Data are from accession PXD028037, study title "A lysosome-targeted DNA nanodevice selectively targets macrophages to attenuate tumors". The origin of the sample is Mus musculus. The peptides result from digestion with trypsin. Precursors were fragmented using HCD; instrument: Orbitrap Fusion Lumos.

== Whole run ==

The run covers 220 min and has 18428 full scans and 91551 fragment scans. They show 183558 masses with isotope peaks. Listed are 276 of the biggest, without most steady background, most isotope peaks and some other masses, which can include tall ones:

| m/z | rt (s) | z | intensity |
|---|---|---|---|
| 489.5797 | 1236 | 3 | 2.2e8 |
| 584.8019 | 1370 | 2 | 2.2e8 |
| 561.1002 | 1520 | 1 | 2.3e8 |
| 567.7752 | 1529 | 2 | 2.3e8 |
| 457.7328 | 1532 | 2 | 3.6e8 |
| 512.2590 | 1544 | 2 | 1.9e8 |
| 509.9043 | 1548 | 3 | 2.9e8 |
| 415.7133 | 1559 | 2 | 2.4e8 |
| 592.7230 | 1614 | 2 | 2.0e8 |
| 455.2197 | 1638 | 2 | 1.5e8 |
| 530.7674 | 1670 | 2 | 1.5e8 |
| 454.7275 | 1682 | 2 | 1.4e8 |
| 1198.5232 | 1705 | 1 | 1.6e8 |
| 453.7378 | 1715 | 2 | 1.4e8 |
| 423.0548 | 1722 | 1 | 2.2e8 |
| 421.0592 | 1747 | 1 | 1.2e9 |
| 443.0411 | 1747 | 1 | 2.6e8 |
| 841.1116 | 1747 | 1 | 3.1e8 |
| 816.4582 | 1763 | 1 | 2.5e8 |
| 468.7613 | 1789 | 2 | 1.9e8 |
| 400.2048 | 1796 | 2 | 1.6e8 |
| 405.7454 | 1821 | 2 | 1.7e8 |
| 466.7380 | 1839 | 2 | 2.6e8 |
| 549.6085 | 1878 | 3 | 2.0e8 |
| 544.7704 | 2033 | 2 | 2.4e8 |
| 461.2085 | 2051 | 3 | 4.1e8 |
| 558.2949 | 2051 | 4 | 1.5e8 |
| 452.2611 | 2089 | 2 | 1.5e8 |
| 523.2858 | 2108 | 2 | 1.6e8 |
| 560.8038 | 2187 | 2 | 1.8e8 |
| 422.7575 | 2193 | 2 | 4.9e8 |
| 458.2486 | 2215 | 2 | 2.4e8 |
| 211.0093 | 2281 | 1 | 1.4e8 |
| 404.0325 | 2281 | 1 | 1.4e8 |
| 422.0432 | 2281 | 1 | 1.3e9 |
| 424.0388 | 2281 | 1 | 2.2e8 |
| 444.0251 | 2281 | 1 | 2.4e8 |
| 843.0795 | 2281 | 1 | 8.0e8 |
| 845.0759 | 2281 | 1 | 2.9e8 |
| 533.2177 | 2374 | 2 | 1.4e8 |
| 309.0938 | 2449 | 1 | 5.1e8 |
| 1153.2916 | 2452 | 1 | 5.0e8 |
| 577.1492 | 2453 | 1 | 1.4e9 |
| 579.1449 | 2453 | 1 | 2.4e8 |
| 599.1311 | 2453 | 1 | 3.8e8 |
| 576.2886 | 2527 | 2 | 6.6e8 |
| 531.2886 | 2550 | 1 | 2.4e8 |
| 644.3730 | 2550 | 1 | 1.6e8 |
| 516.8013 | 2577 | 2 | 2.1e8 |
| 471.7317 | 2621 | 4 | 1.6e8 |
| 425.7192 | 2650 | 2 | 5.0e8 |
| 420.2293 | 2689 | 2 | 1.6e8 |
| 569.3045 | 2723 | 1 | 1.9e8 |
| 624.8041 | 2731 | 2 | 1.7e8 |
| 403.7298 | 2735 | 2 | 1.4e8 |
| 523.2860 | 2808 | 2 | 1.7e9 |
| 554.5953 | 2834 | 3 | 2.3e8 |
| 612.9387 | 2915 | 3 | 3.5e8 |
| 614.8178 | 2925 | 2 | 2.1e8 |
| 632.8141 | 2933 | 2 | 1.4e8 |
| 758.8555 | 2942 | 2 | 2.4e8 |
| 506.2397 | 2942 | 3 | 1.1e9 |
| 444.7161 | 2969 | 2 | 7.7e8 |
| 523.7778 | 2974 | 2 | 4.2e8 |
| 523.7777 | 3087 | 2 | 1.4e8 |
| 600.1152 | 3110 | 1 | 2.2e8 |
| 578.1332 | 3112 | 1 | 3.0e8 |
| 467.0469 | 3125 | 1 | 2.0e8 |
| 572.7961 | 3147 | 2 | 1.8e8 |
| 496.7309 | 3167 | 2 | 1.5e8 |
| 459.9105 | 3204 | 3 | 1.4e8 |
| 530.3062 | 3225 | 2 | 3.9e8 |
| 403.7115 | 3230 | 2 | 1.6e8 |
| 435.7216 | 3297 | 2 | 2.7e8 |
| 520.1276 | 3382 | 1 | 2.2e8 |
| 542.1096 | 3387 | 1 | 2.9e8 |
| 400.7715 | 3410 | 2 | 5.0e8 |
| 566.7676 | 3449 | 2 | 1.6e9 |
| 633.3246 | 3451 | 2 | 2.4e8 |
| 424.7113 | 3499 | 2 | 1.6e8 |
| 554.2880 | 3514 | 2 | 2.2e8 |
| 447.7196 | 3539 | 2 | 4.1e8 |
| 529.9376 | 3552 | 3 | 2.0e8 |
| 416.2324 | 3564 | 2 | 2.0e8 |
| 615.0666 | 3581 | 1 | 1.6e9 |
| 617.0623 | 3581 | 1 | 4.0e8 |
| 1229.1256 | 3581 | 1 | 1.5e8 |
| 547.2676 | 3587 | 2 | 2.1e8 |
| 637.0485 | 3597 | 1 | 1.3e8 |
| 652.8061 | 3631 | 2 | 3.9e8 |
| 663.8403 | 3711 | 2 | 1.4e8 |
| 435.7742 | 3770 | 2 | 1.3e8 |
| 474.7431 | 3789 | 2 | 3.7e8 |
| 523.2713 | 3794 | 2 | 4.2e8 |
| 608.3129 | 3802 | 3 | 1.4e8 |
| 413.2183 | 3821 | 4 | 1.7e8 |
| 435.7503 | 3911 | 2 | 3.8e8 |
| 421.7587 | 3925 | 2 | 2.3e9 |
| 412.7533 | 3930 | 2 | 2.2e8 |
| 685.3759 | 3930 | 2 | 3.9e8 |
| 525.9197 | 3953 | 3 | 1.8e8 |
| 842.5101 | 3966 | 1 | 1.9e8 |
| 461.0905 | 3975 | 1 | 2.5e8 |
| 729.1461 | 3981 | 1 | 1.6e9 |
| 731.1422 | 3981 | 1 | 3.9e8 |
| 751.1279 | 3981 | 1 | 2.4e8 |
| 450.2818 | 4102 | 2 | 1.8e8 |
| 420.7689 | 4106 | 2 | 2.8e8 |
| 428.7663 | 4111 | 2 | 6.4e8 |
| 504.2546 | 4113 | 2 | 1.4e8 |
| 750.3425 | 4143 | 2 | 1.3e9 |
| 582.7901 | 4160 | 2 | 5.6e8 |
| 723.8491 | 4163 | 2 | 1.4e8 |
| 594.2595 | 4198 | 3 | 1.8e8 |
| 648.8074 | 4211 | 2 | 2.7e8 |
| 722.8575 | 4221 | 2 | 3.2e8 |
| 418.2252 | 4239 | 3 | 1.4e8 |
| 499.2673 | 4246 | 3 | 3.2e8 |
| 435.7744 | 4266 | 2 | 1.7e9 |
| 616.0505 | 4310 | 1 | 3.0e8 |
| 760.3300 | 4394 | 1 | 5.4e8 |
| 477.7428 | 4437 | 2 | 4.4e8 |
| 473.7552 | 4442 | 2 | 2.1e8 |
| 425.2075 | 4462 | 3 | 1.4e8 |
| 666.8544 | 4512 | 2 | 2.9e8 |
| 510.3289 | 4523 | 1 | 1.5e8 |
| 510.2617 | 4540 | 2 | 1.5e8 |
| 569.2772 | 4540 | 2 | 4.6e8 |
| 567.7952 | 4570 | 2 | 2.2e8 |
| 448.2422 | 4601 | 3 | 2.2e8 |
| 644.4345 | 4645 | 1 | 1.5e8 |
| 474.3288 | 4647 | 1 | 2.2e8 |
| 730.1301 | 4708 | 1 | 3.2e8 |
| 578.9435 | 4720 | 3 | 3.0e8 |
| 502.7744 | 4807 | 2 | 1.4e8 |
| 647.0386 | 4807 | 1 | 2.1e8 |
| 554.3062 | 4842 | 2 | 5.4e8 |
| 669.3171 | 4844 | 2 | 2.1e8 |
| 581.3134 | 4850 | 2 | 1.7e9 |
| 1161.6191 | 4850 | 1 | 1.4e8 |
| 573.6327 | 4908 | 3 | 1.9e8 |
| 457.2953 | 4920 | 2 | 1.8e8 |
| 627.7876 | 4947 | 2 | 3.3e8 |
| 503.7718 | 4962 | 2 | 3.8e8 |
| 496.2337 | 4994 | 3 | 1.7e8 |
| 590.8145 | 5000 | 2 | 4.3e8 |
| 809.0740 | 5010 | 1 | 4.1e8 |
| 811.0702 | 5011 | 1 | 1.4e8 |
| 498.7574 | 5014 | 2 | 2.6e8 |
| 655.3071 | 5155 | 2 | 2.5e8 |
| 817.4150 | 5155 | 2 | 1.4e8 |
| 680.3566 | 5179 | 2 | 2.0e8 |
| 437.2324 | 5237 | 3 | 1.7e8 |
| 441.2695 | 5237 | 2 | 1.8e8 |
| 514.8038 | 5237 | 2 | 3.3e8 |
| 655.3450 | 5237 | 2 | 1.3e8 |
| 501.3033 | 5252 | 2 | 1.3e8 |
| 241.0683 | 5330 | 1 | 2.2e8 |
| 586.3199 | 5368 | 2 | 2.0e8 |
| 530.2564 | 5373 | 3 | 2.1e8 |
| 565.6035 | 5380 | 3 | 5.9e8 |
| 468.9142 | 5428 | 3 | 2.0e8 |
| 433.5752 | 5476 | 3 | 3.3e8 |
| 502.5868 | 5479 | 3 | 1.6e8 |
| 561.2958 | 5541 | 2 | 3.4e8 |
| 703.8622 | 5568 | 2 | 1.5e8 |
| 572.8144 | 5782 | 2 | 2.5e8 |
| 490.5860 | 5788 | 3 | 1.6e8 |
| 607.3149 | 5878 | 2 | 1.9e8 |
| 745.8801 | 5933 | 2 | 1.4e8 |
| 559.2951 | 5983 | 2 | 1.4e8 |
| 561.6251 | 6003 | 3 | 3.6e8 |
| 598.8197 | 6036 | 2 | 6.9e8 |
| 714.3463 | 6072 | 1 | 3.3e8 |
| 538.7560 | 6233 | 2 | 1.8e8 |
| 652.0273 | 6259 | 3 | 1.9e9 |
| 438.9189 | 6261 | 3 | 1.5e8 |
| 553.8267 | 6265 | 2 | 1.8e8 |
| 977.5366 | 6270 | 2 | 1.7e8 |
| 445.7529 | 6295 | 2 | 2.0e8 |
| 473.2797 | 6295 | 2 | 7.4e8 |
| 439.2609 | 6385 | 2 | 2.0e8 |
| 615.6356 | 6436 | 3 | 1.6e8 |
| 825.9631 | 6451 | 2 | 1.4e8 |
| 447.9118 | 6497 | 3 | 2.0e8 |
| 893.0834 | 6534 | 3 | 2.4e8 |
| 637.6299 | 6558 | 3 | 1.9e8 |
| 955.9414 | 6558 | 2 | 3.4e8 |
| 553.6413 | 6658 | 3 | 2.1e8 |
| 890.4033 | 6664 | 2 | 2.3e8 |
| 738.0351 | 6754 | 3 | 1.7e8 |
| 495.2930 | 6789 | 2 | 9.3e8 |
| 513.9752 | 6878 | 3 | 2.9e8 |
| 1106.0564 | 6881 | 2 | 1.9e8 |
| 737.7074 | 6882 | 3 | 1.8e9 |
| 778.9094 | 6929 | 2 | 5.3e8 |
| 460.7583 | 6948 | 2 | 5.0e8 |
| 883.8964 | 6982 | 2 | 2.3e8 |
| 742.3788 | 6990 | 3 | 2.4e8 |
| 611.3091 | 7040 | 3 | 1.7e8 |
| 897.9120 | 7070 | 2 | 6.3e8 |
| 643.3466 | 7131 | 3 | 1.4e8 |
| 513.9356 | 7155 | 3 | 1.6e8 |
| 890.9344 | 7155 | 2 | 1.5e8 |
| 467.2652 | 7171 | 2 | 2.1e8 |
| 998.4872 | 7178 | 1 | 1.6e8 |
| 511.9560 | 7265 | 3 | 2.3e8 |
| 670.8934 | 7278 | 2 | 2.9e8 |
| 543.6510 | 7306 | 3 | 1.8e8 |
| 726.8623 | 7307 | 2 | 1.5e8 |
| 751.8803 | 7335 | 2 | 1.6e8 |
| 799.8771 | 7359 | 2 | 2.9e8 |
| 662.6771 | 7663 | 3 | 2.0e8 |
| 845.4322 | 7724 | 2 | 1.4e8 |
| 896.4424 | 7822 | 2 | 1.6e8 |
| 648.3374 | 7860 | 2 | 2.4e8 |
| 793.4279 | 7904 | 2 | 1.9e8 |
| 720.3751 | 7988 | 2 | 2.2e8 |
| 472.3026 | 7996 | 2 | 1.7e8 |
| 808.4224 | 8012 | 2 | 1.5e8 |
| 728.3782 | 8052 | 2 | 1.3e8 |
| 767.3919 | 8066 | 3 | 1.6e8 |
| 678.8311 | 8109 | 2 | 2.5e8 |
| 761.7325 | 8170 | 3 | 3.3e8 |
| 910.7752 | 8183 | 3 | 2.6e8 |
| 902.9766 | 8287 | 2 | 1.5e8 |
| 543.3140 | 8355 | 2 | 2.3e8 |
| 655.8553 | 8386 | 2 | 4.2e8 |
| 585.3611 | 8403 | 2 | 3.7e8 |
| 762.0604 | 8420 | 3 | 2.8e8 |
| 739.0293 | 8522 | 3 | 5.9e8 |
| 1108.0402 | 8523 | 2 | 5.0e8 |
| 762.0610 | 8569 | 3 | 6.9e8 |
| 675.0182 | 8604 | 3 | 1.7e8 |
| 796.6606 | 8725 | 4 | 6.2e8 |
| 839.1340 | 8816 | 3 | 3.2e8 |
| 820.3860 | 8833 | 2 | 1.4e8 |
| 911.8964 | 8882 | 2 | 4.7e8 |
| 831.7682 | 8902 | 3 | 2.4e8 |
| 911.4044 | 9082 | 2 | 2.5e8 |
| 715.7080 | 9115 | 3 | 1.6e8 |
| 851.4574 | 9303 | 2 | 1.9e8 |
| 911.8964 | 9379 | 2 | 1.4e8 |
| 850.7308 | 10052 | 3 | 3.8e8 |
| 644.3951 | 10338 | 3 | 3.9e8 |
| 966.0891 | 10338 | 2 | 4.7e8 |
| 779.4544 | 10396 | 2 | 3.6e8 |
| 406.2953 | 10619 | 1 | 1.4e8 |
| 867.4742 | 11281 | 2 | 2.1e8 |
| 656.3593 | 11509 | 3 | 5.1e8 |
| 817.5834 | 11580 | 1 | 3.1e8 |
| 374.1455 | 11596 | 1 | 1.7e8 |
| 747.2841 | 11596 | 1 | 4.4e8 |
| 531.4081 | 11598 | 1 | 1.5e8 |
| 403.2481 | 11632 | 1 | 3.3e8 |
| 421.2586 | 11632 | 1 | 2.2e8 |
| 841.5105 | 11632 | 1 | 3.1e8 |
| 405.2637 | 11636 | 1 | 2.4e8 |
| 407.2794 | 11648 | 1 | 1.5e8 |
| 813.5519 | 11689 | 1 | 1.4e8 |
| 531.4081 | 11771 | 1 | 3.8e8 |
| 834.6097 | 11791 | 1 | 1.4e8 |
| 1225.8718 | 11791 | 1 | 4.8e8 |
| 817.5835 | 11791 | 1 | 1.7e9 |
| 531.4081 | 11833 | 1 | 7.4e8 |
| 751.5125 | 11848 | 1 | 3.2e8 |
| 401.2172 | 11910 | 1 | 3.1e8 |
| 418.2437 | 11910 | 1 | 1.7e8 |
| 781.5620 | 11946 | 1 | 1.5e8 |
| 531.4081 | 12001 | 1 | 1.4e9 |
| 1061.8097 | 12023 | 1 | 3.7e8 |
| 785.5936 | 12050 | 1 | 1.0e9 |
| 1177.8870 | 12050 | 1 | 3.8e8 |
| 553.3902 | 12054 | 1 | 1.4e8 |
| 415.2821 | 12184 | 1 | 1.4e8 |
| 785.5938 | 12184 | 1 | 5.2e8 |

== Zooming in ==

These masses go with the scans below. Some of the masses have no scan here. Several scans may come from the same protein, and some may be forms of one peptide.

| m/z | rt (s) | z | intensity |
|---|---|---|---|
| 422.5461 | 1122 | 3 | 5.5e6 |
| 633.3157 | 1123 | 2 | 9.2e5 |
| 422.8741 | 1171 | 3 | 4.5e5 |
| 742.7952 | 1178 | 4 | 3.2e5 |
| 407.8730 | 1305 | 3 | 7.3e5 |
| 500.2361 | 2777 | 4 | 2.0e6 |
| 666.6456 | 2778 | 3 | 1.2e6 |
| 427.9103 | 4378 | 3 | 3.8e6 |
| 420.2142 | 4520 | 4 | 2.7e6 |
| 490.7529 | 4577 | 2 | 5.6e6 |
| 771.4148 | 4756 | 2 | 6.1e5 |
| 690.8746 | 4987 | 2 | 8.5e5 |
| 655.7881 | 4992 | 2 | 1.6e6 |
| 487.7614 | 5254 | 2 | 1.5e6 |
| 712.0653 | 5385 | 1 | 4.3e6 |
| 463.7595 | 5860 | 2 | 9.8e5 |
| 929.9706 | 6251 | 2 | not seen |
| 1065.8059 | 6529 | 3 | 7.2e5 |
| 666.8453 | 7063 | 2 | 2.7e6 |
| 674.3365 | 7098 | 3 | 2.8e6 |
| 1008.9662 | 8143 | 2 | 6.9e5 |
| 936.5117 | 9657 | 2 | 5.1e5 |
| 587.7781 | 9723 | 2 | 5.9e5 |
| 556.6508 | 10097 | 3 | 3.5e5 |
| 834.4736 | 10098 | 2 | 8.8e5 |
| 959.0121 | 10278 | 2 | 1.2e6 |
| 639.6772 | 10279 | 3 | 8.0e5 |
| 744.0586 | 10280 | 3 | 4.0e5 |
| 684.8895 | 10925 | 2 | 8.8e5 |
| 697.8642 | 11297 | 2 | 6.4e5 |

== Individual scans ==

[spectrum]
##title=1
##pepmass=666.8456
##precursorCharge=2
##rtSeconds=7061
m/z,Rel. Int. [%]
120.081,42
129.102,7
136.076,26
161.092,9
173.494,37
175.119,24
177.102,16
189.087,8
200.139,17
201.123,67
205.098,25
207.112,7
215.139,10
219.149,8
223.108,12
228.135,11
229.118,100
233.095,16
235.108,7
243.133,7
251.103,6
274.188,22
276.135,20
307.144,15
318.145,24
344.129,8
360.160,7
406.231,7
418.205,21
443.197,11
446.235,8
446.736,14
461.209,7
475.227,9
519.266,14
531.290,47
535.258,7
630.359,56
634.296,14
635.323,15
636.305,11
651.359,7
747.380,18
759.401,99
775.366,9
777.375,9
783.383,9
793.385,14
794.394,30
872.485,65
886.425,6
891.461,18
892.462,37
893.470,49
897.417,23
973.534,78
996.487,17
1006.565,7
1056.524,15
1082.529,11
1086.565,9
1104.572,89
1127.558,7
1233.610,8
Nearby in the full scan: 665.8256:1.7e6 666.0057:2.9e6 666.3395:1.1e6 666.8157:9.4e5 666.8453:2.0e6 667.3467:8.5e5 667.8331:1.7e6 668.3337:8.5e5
Assigned peaks:
175.12,y1
418.21,y3
531.29,y4
630.36,y5
759.40,y6
872.49,y7
973.53,y8
1104.57,y9
1233.61,y10
229.12,b2
360.16,b3
461.21,b4
1086.57,y9-H2O
443.20,b4-H2O
201.12,a2
200.14,int(LN-CO)
215.14,int(TL)
228.14,int(LN)
233.10,int(MT)
243.13,int(LE)
475.23,int(EMTL)
Assignment: VEMTLEVLNER
Assignment confidence: almost certain, 99%
Protein: Myoferlin (Myof, Q69ZN7)
Likely co-fragmented peptide: TSFVNFTDIC(cam)K (2+, m/z 666.32): b2 189.09, y2 307.14, y4 535.26, y5 636.31, y7 897.42, y8 996.49

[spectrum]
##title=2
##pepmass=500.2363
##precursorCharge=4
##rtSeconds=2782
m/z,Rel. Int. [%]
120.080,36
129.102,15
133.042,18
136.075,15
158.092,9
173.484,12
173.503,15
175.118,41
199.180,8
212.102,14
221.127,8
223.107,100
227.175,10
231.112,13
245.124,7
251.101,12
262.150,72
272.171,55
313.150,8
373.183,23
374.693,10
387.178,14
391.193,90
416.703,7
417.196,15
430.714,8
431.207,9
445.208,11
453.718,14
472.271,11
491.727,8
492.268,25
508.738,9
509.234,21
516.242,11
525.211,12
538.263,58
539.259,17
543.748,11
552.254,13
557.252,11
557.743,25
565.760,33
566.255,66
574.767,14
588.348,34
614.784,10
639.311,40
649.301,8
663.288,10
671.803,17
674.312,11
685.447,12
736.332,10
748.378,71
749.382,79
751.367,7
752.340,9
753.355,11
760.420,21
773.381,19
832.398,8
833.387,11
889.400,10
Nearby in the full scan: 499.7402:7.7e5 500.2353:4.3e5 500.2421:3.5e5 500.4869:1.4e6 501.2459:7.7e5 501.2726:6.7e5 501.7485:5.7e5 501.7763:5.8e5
Assigned peaks:
175.12,y1
262.15,y2
391.19,y3
538.26,y4
639.31,y5
753.36,y6
453.72,b7²⁺
574.77,b9²⁺
158.09,y1-NH3
245.12,y2-NH3
373.18,y3-H2O
736.33,y6-NH3
832.40,y7-H2O
833.39,y7-NH3
416.70,y7-H2O²⁺
417.20,y7-NH3²⁺
525.21,b4-NH3
752.34,b6-NH3
889.40,b7-NH3
445.21,b7-NH3²⁺
508.74,b8-H2O²⁺
509.23,b8-NH3²⁺
565.76,b9-H2O²⁺
566.26,b9-NH3²⁺
614.78,b10-NH3²⁺
671.80,b11-NH3²⁺
212.10,int(NP)
313.15,int(PNT)
120.08,F immonium
Assignment: QFEHLNHQNPNTFESR
Assignment confidence: almost certain, 99%
Protein: Nucleobindin-2 (Nucb2, P81117)

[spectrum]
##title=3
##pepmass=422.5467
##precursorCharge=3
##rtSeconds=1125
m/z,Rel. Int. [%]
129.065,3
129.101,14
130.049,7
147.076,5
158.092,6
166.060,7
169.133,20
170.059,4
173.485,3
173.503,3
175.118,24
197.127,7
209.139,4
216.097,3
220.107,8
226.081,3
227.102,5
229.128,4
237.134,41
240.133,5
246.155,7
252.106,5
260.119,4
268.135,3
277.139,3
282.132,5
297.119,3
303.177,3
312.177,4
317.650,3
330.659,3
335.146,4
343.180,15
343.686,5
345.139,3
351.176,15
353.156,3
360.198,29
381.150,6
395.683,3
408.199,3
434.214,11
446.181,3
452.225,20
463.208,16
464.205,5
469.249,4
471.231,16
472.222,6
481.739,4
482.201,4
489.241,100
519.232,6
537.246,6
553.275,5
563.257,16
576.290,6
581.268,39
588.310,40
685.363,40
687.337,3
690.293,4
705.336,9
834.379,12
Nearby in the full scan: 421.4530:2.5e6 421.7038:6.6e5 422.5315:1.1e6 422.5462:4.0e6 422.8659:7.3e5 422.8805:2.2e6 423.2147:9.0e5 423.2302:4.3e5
Assigned peaks:
175.12,y1
246.16,y2
360.20,y3
489.24,y4
588.31,y5
685.36,y6
343.18,y6²⁺
237.13,b2
351.18,b3
452.23,b4
581.27,b5
158.09,y1-NH3
229.13,y2-NH3
471.23,y4-H2O
434.21,b4-H2O
563.26,b5-H2O
282.13,b5-H2O²⁺
330.66,b6-H2O²⁺
209.14,a2
553.28,a5
169.13,int(PV-CO)
197.13,int(PV)
216.10,int(NT)
227.10,int(EP)
252.11,int(HN)
335.15,int(HNT-H2O)
345.14,int(NTE)
353.16,int(HNT)
482.20,int(HNTE)
Assignment: VHNTEPVENAR
Assignment confidence: almost certain, 99%
Protein: Nucleobindin-2 (Nucb2, P81117)

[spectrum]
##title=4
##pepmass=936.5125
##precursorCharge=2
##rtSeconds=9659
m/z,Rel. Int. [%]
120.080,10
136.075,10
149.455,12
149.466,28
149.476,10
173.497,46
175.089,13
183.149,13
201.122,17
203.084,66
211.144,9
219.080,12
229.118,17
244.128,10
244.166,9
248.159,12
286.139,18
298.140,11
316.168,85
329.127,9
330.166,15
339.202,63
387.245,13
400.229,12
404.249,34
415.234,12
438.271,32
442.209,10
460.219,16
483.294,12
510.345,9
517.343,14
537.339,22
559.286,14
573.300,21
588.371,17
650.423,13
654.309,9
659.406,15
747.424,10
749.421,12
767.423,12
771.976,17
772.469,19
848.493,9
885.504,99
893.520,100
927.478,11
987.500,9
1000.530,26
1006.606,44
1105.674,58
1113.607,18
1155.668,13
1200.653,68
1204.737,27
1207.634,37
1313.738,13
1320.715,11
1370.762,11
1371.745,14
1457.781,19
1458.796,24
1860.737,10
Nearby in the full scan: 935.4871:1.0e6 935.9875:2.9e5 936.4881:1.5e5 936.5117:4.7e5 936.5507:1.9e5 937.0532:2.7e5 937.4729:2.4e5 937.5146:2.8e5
Assigned peaks:
248.16,y2
404.25,y4
517.34,y5
588.37,y6
659.41,y7
885.50,y9
1000.53,y10
1113.61,y11
1200.65,y12
1313.74,y13
1370.76,y14
1457.78,y15
203.08,b2
316.17,b3
415.23,b4
559.29,b6
987.50,b10
175.09,a2
387.25,a4
244.13,int(VSG)
298.14,int(PEA)
1458.80,y15 isotope
Assignment: MALVSGISLDPEAAIGVTK
Assignment confidence: almost certain, 99%
Protein: Syntaxin-16 (Stx16, Q8BVI5)
Likely co-fragmented peptide: DITPLQVVLPNTALHLK (2+, m/z 936.55): b2 229.12, b3 330.17, b7 767.42, y8 893.52, y9 1006.61, y10 1105.67, y11 1204.74

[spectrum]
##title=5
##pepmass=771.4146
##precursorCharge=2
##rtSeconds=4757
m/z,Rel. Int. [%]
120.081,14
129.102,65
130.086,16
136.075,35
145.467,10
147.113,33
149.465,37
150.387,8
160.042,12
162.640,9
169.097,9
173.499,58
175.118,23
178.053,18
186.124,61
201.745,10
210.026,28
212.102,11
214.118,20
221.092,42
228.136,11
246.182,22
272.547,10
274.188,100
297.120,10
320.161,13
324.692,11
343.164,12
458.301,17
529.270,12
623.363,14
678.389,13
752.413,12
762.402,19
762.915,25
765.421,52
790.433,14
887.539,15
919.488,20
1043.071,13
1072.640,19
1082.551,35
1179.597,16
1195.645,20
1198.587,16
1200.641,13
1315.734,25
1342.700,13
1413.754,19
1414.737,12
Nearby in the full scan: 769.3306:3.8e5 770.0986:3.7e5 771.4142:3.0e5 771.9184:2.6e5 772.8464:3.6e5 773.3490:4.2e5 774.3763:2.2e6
Assigned peaks:
147.11,y1
246.18,y2
790.43,y7
919.49,y8
1082.55,y9
1195.65,y10
1342.70,y11
1413.75,y12
623.36,b5
752.41,b6
129.10,y1-H2O
130.09,y1-NH3
1179.60,b10-H2O
762.40,prec-H2O²⁺
762.92,prec-NH3²⁺
120.08,F immonium
136.08,Y immonium
Assignment: KAFLYEQTESVVK
Assignment confidence: almost certain, 99%
Protein: Ras GTPase-activating-like protein IQGAP2 (Iqgap2, Q3UQ44)

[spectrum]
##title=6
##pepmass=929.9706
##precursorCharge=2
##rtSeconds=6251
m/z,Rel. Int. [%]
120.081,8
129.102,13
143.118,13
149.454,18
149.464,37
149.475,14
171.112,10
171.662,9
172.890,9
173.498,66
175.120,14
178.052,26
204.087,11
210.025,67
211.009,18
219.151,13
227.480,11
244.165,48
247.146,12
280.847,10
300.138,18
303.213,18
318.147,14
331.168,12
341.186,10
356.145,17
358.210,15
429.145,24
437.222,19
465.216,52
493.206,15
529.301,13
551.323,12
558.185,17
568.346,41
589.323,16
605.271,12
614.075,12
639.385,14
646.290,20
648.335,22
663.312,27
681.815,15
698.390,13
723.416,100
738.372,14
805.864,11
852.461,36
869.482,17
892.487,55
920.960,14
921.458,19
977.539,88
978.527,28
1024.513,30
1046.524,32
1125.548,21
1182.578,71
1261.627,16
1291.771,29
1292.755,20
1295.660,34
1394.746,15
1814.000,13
Assigned peaks:
175.12,y1
303.21,y2
723.42,y6
852.46,y7
1024.51,y9
1125.55,y10
1182.58,y11
1295.66,y12
648.34,y12²⁺
1394.75,y13
318.15,b3
465.22,b4
300.14,b3-H2O
437.22,a4
920.96,prec-H2O²⁺
921.46,prec-NH3²⁺
120.08,F immonium
Assignment: VSMFVLGTGDEPPPEKR
Assignment confidence: almost certain, 99%
Protein: Myoferlin (Myof, Q69ZN7)

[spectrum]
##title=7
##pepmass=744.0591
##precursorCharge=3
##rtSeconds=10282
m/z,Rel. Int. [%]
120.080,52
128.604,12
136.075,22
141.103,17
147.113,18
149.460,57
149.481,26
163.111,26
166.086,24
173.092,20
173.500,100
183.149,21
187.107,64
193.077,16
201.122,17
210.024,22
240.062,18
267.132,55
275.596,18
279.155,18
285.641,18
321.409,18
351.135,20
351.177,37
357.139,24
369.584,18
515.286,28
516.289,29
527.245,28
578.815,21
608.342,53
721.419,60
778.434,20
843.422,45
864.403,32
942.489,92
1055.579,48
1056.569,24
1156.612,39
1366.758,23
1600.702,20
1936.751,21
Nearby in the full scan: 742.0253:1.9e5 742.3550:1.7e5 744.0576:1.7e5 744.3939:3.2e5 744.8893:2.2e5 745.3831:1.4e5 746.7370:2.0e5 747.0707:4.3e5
Assigned peaks:
166.09,y1
267.13,y2
864.40,y9
843.42,b7
942.49,b8
1055.58,b9
1156.61,b10
578.82,b10²⁺
1366.76,b12
357.14,int(PSGD)
527.25,int(PSGDVA)
120.08,F immonium
Assignment: DSLREELVITPLPSGDVAATF
Assignment confidence: highly likely, 90%
Protein: GPI-anchor transamidase component PIGT (Pigt, Q8BXQ2)

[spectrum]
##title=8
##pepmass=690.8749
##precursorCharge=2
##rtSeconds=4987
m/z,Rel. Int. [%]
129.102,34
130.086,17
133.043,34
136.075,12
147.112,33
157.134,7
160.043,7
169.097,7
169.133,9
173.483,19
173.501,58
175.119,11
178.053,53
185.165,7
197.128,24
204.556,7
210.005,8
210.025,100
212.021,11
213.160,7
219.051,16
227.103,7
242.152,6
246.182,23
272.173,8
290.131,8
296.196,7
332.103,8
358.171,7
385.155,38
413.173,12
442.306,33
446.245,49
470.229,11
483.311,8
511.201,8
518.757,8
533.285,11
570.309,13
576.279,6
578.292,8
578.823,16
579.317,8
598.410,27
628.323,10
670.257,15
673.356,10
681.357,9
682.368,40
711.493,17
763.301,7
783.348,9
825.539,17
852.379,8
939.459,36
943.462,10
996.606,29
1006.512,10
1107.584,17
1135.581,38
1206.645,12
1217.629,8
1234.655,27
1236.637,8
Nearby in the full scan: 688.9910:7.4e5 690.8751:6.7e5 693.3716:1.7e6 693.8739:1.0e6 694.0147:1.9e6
Assigned peaks:
147.11,y1
246.18,y2
442.31,y4
598.41,y5
711.49,y6
825.54,y7
996.61,y9
578.82,y10²⁺
385.16,b3
670.26,b6
783.35,b7
939.46,b8
470.23,b8²⁺
518.76,b9²⁺
1135.58,b10
1234.66,b11
129.10,y1-H2O
130.09,y1-NH3
570.31,y10-NH3²⁺
1217.63,b11-NH3
197.13,a2
1107.58,a10
1206.65,a11
682.37,prec-NH3²⁺
332.10,int(C(cam)GN)
133.04,C(cam) immonium
Assignment: (pyro)-QLC(cam)GNNIRPVVK
Assignment confidence: almost certain, 99%
Protein: Myoferlin (Myof, Q69ZN7)

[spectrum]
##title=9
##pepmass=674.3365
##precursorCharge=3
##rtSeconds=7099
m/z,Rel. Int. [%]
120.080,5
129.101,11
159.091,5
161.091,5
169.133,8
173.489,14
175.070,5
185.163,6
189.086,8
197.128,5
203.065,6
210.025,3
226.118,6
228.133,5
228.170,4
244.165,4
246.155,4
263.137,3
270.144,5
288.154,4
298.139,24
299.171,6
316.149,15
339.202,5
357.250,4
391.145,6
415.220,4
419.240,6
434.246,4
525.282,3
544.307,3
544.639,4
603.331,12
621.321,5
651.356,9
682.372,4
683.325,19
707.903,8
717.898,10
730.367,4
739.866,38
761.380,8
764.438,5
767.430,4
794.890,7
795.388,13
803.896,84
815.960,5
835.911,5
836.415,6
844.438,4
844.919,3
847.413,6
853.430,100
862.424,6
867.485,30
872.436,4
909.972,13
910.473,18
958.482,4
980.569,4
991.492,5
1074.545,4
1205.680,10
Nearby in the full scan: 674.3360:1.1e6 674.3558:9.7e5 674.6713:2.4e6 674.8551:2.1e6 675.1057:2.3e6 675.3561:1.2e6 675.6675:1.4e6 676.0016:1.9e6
Assigned peaks:
621.32,y5
847.41,y7
683.33,y11²⁺
739.87,y12²⁺
803.90,y13²⁺
853.43,y14²⁺
909.97,y15²⁺
203.07,b2
316.15,b3
415.22,b4
794.89,y13-H2O²⁺
795.39,y13-NH3²⁺
844.92,y14-NH3²⁺
298.14,b3-H2O
175.07,a2
288.15,a3
228.13,int(VQ)
120.08,F immonium
910.47,y15²⁺ isotope
Assignment: DSIVQLC(cam)TTRPERPMAF
Assignment confidence: highly likely, 90%
Protein: cAMP-dependent protein kinase type I-alpha regulatory subunit (Prkar1a, Q9DBC7)

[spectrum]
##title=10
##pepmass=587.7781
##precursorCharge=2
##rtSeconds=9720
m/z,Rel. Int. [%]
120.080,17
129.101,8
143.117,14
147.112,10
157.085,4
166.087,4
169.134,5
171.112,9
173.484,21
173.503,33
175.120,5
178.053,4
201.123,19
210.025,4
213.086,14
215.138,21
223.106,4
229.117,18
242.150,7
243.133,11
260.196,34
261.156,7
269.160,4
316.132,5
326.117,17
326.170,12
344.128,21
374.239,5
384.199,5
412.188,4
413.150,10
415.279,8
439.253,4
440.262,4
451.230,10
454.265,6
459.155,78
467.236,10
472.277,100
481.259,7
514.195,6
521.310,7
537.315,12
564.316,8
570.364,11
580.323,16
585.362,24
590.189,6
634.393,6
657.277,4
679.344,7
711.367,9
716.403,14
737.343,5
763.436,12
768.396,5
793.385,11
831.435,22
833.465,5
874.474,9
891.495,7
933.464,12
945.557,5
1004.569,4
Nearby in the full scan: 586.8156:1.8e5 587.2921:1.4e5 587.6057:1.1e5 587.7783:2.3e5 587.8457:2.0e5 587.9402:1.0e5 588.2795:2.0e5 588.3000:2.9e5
Assigned peaks:
147.11,y1
260.20,y2
472.28,y4
585.36,y5
716.40,y6
831.44,y7
344.13,b3
459.16,b4
590.19,b5
129.10,y1-H2O
454.27,y4-H2O
326.12,b3-H2O
316.13,a3
201.12,int(SL)
213.09,int(PD)
229.12,int(LD)
326.17,int(IPD)
439.25,int(IPDL)
Assignment: C(pyrocam)SLDMIPDLK
Assignment confidence: more likely than not, 70%
Protein: Myoferlin (Myof, Q69ZN7), if the peptide is right

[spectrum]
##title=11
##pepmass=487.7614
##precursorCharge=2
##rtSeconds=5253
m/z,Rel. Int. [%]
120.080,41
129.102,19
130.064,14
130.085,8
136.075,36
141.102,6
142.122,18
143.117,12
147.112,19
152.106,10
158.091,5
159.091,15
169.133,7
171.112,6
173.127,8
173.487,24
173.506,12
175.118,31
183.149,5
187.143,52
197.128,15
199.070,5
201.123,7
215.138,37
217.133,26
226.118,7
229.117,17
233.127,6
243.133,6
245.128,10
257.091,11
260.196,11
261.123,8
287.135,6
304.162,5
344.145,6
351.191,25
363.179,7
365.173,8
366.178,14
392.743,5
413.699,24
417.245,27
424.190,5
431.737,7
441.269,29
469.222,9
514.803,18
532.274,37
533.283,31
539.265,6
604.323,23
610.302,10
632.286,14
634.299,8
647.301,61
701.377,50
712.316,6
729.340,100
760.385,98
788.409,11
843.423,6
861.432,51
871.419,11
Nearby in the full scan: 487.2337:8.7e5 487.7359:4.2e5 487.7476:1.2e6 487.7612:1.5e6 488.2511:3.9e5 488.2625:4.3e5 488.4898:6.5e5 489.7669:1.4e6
Assigned peaks:
175.12,y1
304.16,y2
417.25,y3
532.27,y4
647.30,y5
760.39,y6
861.43,y7
215.14,b2
158.09,y1-NH3
287.14,y2-NH3
843.42,y7-H2O
197.13,b2-H2O
187.14,a2
344.15,int(LDD)
Assignment: LTLDDIER
Assignment confidence: almost certain, 99%
Protein: Ubiquitin-like protein 4A (Ubl4a, P21126)

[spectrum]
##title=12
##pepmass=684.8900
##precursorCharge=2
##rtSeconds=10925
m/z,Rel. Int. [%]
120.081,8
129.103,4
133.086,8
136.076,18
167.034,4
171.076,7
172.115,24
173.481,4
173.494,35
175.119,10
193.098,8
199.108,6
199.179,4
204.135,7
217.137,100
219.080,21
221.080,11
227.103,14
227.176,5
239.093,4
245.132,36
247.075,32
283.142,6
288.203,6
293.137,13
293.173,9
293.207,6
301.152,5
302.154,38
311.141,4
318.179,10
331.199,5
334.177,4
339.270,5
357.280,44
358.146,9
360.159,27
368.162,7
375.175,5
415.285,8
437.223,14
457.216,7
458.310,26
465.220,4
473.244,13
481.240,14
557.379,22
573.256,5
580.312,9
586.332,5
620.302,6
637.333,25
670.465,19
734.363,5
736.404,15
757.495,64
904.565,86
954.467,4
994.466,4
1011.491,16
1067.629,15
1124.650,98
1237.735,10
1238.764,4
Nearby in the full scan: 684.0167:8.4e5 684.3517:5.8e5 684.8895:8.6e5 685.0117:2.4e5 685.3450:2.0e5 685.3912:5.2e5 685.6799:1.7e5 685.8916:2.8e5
Assigned peaks:
175.12,y1
288.20,y2
458.31,y4
557.38,y5
670.47,y6
757.50,y7
904.57,y8
1067.63,y9
1124.65,y10
1237.74,y11
245.13,b2
302.15,b3
465.22,b4
217.14,a2
437.22,a4
199.18,int(LL-CO)
227.18,int(LL)
311.14,int(YF)
334.18,int(LGY)
368.16,int(GYF)
120.08,F immonium
136.08,Y immonium
Assignment: MLGYFSLVGLLR
Assignment confidence: almost certain, 99%
Protein: Eukaryotic translation initiation factor 3 subunit L (Eif3l, Q8QZY1)
Likely co-fragmented peptide: DMIILPEMVGSMVGVYNGK (3+, m/z 685.01): y2 204.14, b2 247.08, y3 318.18, b3 360.16, b4 473.24, y4 481.24, y5 580.31, b5 586.33, y6 637.33, y7 736.40, y10 1011.49

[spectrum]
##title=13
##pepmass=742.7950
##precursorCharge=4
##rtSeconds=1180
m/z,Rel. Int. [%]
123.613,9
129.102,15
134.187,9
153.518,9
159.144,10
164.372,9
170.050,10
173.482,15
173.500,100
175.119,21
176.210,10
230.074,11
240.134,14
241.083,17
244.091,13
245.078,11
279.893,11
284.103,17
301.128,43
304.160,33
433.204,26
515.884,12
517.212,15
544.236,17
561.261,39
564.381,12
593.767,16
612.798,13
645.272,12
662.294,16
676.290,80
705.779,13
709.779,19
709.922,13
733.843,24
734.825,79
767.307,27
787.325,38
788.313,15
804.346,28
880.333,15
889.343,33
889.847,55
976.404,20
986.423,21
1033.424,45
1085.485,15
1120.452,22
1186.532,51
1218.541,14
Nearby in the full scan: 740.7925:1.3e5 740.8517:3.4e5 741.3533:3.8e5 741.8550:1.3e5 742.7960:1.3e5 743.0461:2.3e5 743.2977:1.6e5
Assigned peaks:
175.12,y1
304.16,y2
433.20,y3
561.26,y4
676.29,y5
804.35,y6
976.40,y8
1033.42,y9
517.21,y9²⁺
1120.45,y10
645.27,b10²⁺
767.31,b12²⁺
889.34,b14²⁺
544.24,y4-NH3
787.33,y6-NH3
240.13,b2-H2O
880.33,b14-H2O²⁺
244.09,int(DQ)
245.08,int(ED)
889.85,b14²⁺ isotope
Assignment: EKEKEEEEEEEDEDASGGDQDQEER
Assignment confidence: almost certain, 99%
Protein: Double-strand-break repair protein rad21 homolog (Rad21, Q61550)

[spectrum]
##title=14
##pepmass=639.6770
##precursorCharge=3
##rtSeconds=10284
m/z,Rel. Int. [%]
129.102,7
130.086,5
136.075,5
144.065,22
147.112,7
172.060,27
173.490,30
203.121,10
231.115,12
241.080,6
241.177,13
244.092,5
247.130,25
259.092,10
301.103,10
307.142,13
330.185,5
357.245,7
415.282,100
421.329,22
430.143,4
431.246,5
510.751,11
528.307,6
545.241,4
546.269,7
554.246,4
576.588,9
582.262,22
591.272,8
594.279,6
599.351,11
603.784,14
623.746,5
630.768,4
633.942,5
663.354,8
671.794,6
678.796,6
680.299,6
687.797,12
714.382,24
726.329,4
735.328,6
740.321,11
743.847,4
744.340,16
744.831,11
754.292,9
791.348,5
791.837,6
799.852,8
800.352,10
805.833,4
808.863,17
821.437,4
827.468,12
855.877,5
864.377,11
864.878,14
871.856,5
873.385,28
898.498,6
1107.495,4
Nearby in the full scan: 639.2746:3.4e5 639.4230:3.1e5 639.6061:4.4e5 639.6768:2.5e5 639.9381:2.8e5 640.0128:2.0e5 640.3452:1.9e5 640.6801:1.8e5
Assigned peaks:
147.11,y1
357.25,y3
528.31,y5
599.35,y6
714.38,y7
827.47,y8
898.50,y9
231.12,b2
330.19,b3
663.35,b6
129.10,y1-H2O
130.09,y1-NH3
203.12,a2
136.08,Y immonium
Assignment: MVVLGYINEAIDAGNPLK
Assignment confidence: almost certain, 99%
Protein: Ras GTPase-activating-like protein IQGAP2 (Iqgap2, Q3UQ44)

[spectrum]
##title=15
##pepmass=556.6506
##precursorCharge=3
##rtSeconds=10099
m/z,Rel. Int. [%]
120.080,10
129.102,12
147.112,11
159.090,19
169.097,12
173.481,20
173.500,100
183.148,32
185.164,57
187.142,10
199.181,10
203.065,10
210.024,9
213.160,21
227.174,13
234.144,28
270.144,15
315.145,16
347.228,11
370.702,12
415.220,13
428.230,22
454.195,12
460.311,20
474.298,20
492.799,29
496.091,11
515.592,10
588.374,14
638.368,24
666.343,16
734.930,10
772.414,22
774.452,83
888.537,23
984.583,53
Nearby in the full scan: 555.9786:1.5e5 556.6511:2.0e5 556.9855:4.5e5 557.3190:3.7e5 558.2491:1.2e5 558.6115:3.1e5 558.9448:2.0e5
Assigned peaks:
147.11,y1
234.14,y2
347.23,y3
460.31,y4
588.37,y5
774.45,y6
984.58,y8
492.80,y8²⁺
213.16,b2
415.22,b4
129.10,y1-H2O
666.34,b7-H2O
185.16,a2
169.10,int(PA)
199.18,int(LI-CO)
203.07,int(DS)
227.17,int(LI)
270.14,int(PAT)
315.15,int(WQ)
428.23,int(IWQ)
638.37,int(PIWQL)
159.09,W immonium
Assignment: LVDSPATPIWQLISK
Assignment confidence: almost certain, 99%
Protein: Ubiquitin-like protein 4A (Ubl4a, P21126)

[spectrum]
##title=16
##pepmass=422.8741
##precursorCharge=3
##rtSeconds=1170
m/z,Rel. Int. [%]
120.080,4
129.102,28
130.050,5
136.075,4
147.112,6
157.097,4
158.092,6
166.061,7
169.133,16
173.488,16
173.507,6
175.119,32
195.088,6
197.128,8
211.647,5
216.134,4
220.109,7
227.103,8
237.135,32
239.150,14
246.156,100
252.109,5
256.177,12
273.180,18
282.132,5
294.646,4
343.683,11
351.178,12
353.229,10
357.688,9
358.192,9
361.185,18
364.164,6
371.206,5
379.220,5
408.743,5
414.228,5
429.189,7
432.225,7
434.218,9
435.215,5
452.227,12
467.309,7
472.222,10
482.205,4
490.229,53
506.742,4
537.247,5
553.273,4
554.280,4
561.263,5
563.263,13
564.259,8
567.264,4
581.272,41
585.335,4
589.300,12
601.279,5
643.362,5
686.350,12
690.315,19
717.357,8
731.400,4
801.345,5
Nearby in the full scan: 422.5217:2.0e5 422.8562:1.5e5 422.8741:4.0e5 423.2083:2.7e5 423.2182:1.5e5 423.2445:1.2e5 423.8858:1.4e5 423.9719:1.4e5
Compared with scan 3, this peptide measures about 0.98 Da heavier. The peaks in common include that scan's b2, b3, b4, b5, y1 and y2. Moved by the same mass: that scan's y3 to 361.19, y4 to 490.23, y5 to 589.30, y6 to 686.35.
Assigned peaks:
175.12,y1
246.16,y2
361.19,y3
490.23,y4
589.30,y5
686.35,y6
343.68,y6²⁺
237.14,b2
351.18,b3
452.23,b4
581.27,b5
158.09,y1-NH3
472.22,y4-H2O
506.74,y9-H2O²⁺
434.22,b4-H2O
563.26,b5-H2O
282.13,b5-H2O²⁺
553.27,a5
169.13,int(PV-CO)
197.13,int(PV)
227.10,int(EP)
252.11,int(HN)
482.21,int(HNTE)
Assignment: VHNTEPVEN(deam)AR
Assignment confidence: almost certain, 99%
Protein: Nucleobindin-2 (Nucb2, P81117)

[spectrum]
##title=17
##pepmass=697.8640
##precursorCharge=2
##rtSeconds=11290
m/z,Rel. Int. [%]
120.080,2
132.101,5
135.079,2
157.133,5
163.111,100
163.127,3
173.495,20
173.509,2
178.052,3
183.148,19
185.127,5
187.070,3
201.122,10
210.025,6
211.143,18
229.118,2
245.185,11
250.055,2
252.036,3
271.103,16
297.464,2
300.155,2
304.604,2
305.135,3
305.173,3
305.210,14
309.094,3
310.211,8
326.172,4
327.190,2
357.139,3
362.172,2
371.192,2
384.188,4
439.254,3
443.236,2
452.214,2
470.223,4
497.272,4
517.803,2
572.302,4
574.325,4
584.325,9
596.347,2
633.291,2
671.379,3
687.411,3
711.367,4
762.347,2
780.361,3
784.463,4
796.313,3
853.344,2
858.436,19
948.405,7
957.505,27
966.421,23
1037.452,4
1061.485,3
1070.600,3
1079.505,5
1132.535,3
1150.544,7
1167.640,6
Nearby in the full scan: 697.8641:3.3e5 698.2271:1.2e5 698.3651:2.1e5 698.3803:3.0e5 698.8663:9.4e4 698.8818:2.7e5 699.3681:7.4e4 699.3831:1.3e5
Assigned peaks:
132.10,y1
245.19,y2
470.22,b5
633.29,b6
780.36,b7
966.42,b9
1079.51,b10
1150.54,b11
452.21,b5-H2O
762.35,b7-H2O
948.41,b9-H2O
1061.49,b10-H2O
1132.54,b11-H2O
120.08,F immonium
Assignment: LGPSDYFGEIALL
Assignment confidence: almost certain, 99%
Protein: cAMP-dependent protein kinase type I-alpha regulatory subunit (Prkar1a, Q9DBC7) (or a close relative)

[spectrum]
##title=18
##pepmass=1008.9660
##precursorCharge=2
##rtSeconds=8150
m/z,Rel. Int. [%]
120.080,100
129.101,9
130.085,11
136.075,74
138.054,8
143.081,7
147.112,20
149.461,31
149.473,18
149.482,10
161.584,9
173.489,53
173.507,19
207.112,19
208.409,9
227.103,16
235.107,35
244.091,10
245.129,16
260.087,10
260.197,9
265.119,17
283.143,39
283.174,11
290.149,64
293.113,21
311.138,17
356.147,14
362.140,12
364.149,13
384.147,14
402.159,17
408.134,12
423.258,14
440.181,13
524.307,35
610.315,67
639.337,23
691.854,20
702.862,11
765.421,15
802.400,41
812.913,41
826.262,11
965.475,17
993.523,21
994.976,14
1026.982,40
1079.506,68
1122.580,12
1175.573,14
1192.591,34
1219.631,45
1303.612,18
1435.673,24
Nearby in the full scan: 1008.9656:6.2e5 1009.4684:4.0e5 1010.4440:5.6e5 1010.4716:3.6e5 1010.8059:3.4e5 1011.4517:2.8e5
Assigned peaks:
147.11,y1
260.20,y2
423.26,y3
524.31,y4
639.34,y5
802.40,y6
965.48,y7
1079.51,y8
1192.59,y9
1435.67,y11
143.08,b2
290.15,b3
129.10,y1-H2O
130.09,y1-NH3
1175.57,y9-NH3
1303.61,y10-NH3
244.09,int(DQ)
265.12,int(TY)
283.14,int(FY-CO)
293.11,int(YE)
311.14,int(FY)
440.18,int(FYE)
120.08,F immonium
136.08,Y immonium
Assignment: AAFYEDQINYYDTYIK
Assignment confidence: almost certain, 99%
Protein: Ras GTPase-activating-like protein IQGAP2 (Iqgap2, Q3UQ44)

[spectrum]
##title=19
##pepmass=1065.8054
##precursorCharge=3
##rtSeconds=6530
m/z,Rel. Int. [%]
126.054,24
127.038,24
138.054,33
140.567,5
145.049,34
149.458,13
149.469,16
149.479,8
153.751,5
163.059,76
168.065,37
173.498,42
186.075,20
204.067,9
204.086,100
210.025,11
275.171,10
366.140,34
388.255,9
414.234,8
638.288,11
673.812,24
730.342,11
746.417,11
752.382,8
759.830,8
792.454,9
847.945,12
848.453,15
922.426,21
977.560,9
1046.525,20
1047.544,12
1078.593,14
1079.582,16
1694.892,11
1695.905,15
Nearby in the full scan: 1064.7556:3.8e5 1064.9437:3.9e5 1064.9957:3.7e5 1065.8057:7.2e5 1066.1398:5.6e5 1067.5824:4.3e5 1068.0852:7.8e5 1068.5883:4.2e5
Assigned peaks:
275.17,y2
388.26,y3
792.45,y7
1078.59,y10
414.23,b4
138.05,HexNAc fragment oxonium
168.07,HexNAc-2H2O oxonium
186.08,HexNAc-H2O oxonium
204.09,HexNAc oxonium
366.14,HexHexNAc oxonium
746.42,Y0²⁺
847.95,Y1²⁺
1694.89,Y1
848.45,Y1²⁺ isotope
1695.91,Y1 isotope
Assignment: SIN(HexNAc2Hex8)VTGQGFSLIQK via the M+1 peak
Assignment confidence: highly likely, 90%
Protein: Plexin-B2 (Plxnb2, B2RXS4)

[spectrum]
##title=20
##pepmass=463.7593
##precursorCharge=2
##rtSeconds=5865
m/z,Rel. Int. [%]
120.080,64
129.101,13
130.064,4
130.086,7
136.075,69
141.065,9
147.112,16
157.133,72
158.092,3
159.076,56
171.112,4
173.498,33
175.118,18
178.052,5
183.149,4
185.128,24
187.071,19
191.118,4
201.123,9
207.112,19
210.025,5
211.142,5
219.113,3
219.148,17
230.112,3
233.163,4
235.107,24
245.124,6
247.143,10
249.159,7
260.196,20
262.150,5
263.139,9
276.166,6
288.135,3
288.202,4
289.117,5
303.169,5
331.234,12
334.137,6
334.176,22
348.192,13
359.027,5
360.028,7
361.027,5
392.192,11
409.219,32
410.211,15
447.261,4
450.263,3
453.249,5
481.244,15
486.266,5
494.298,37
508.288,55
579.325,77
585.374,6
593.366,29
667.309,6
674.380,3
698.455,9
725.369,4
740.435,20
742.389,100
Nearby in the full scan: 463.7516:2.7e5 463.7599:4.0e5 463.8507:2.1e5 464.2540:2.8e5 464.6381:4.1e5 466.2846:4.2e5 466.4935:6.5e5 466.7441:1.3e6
Assigned peaks:
175.12,y1
262.15,y2
409.22,y3
508.29,y4
579.33,y5
742.39,y6
185.13,b2
348.19,b3
158.09,y1-NH3
245.12,y2-NH3
392.19,y3-NH3
725.37,y6-NH3
157.13,a2
171.11,int(AV)
207.11,int(YA-CO)
219.15,int(VF-CO)
235.11,int(YA)
247.14,int(VF)
334.18,int(YAV)
447.26,int(LYAV)
481.24,int(YAVF)
120.08,F immonium
136.08,Y immonium
Assignment: ALYAVFSR
Assignment confidence: almost certain, 99%
Protein: Plexin-B2 (Plxnb2, B2RXS4)
Likely co-fragmented peptide: DAFVYAIK (2+, m/z 463.75): y1 147.11, b2 187.07, y2 260.20, y3 331.23, b3 334.14, y4 494.30, y5 593.37, b6 667.31, y6 740.44

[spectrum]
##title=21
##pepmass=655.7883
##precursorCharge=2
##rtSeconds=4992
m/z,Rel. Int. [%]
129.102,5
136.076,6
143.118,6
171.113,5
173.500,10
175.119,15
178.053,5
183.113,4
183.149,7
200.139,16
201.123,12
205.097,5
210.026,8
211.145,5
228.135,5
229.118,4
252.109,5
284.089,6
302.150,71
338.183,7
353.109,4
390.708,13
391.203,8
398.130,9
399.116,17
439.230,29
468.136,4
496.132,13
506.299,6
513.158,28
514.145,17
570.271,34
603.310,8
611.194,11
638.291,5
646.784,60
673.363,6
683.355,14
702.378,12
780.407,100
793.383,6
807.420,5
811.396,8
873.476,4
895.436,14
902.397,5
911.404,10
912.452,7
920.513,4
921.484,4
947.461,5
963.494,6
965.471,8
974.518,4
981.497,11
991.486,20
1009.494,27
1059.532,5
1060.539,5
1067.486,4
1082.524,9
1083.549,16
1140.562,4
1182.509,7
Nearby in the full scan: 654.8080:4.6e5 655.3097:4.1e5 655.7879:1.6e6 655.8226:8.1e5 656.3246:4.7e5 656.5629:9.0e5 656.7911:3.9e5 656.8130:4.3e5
Assigned peaks:
175.12,y1
338.18,y2
439.23,y3
570.27,y4
683.36,y5
780.41,y6
390.71,y6²⁺
895.44,y7
1067.49,y9
1182.51,y10
284.09,b3-NH3
398.13,b4-H2O
399.12,b4-NH3
513.16,b5-H2O
514.15,b5-NH3
611.19,b6-NH3
646.78,prec-H2O²⁺
183.15,int(PL-CO)
211.15,int(PL)
136.08,Y immonium
Assignment: QN(deam)GDDPLMTYR
Assignment confidence: almost certain, 99%
Protein: Prelamin-A/C (Lmna, P48678)

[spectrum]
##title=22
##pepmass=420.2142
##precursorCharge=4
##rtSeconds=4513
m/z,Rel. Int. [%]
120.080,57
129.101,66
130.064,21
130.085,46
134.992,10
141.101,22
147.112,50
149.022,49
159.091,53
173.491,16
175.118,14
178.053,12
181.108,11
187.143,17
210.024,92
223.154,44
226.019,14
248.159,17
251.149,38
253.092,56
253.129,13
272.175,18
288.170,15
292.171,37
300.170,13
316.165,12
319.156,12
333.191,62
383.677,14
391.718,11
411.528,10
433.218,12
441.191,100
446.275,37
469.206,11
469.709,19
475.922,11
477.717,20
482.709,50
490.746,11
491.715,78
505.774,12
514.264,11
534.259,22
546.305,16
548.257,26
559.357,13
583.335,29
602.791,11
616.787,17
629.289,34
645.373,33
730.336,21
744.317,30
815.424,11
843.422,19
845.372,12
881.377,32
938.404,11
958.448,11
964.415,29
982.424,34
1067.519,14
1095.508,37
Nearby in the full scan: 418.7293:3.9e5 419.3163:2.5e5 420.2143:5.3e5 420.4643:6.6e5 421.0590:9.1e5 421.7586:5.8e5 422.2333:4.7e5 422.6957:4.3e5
Assigned peaks:
147.11,y1
333.19,y2
446.28,y3
583.34,y4
292.17,y4²⁺
475.92,y11³⁺
514.26,y12³⁺
253.09,b2
319.16,b5²⁺
383.68,b6²⁺
881.38,b7
441.19,b7²⁺
982.42,b8
491.72,b8²⁺
1095.51,b9
548.26,b9²⁺
616.79,b10²⁺
411.53,b10³⁺
129.10,y1-H2O
130.09,y1-NH3
316.17,y2-NH3
253.13,b4-NH3²⁺
964.42,b8-H2O
482.71,b8-H2O²⁺
223.15,int(IH-CO)
251.15,int(IH)
272.18,int(IW-CO)
300.17,int(IW)
159.09,W immonium
Assignment: HDIRDEDTIHIWK
Assignment confidence: almost certain, 99%
Protein: Plexin-B2 (Plxnb2, B2RXS4)

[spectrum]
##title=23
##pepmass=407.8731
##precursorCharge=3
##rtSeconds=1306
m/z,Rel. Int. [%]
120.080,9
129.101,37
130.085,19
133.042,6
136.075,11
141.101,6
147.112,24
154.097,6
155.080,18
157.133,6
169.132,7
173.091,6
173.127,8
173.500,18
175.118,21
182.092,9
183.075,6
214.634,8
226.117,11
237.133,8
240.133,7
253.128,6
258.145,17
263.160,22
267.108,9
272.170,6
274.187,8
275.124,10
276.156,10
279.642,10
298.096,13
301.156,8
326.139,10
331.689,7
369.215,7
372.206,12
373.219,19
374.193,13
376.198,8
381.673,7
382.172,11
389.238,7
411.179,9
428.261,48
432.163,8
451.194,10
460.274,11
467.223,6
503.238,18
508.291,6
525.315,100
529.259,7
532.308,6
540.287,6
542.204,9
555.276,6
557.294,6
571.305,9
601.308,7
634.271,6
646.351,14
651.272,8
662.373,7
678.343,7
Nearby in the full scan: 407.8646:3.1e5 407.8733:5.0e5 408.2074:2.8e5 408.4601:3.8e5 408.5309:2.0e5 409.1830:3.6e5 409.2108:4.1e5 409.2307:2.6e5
Assigned peaks:
147.11,y1
276.16,y2
389.24,y3
460.27,y4
237.13,b2
374.19,b3
503.24,b4
634.27,b5
381.67,b6²⁺
129.10,y1-H2O
130.09,y1-NH3
258.15,y2-H2O
372.21,y3-NH3
571.31,y5-NH3
Assignment: VHHEMQALEK
Assignment confidence: almost certain, 99%
Protein: Mediator of RNA polymerase II transcription subunit 4 (Med4, Q9CQA5)

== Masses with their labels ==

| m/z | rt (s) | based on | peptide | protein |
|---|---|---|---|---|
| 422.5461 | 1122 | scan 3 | VHNTEPVENAR | Nucb2 |
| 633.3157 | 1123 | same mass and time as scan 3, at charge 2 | VHNTEPVENAR | Nucb2 |
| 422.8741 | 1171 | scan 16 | VHNTEPVEN(deam)AR | Nucb2 |
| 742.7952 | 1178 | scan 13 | EKEKEEEEEEEDEDASGGDQDQEER | Rad21 |
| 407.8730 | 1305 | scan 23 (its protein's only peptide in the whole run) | VHHEMQALEK | Med4 (rests on one peptide) |
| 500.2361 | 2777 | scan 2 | QFEHLNHQNPNTFESR | Nucb2 |
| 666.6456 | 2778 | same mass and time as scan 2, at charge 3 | QFEHLNHQNPNTFESR | Nucb2 |
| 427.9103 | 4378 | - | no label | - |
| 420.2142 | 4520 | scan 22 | HDIRDEDTIHIWK | Plxnb2 |
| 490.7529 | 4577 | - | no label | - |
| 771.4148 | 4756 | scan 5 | KAFLYEQTESVVK | Iqgap2 |
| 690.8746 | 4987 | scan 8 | (pyro)-QLC(cam)GNNIRPVVK | Myof |
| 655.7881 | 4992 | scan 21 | QN(deam)GDDPLMTYR | Lmna |
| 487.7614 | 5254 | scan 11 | LTLDDIER | Ubl4a |
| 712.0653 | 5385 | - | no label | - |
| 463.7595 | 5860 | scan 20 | ALYAVFSR | Plxnb2 |
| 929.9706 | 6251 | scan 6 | VSMFVLGTGDEPPPEKR | Myof |
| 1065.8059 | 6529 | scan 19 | SIN(HexNAc2Hex8)VTGQGFSLIQK via the M+1 peak | Plxnb2 |
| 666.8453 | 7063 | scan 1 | VEMTLEVLNER | Myof |
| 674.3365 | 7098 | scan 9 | DSIVQLC(cam)TTRPERPMAF | Prkar1a |
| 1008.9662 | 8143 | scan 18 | AAFYEDQINYYDTYIK | Iqgap2 |
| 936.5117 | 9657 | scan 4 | MALVSGISLDPEAAIGVTK | Stx16 |
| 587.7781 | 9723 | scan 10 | C(pyrocam)SLDMIPDLK (uncertain) | Myof, if the peptide is right |
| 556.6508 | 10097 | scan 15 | LVDSPATPIWQLISK | Ubl4a |
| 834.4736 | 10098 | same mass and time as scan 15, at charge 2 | LVDSPATPIWQLISK | Ubl4a |
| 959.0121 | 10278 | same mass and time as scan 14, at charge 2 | MVVLGYINEAIDAGNPLK | Iqgap2 |
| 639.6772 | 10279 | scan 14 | MVVLGYINEAIDAGNPLK | Iqgap2 |
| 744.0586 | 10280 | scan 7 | DSLREELVITPLPSGDVAATF | Pigt |
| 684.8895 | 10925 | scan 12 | MLGYFSLVGLLR | Eif3l |
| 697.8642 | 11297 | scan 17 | LGPSDYFGEIALL | Prkar1a (or a close relative) |

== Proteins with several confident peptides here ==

- Scans 1, 6 and 8: 3 peptides of Myoferlin (Myof, Q69ZN7). These scans cover residues 210-221, 318-334 and 1953-1963 of its 2048 residues. Scan 10 may belong here too.
- Scans 2, 3 and 16: 2 peptides of Nucleobindin-2 (Nucb2, P81117). These scans cover residues 34-44 and 138-153 of its 420 residues.
- Scans 5, 14 and 18: 3 peptides of Ras GTPase-activating-like protein IQGAP2 (Iqgap2, Q3UQ44). These scans cover residues 454-471, 684-696 and 1432-1447 of its 1575 residues.
- Scans 9 and 17: 2 peptides of cAMP-dependent protein kinase type I-alpha regulatory subunit (Prkar1a, Q9DBC7). These scans cover residues 33-49 and 318-330 of its 381 residues. 1 of the peptides could also come from a close relative.
- Scans 11 and 15: 2 peptides of Ubiquitin-like protein 4A (Ubl4a, P21126). These scans cover residues 87-101 and 130-137 of its 157 residues.
- Scans 19, 20 and 22: 3 peptides of Plexin-B2 (Plxnb2, B2RXS4). These scans cover residues 293-300, 1003-1016 and 1672-1684 of its 1842 residues.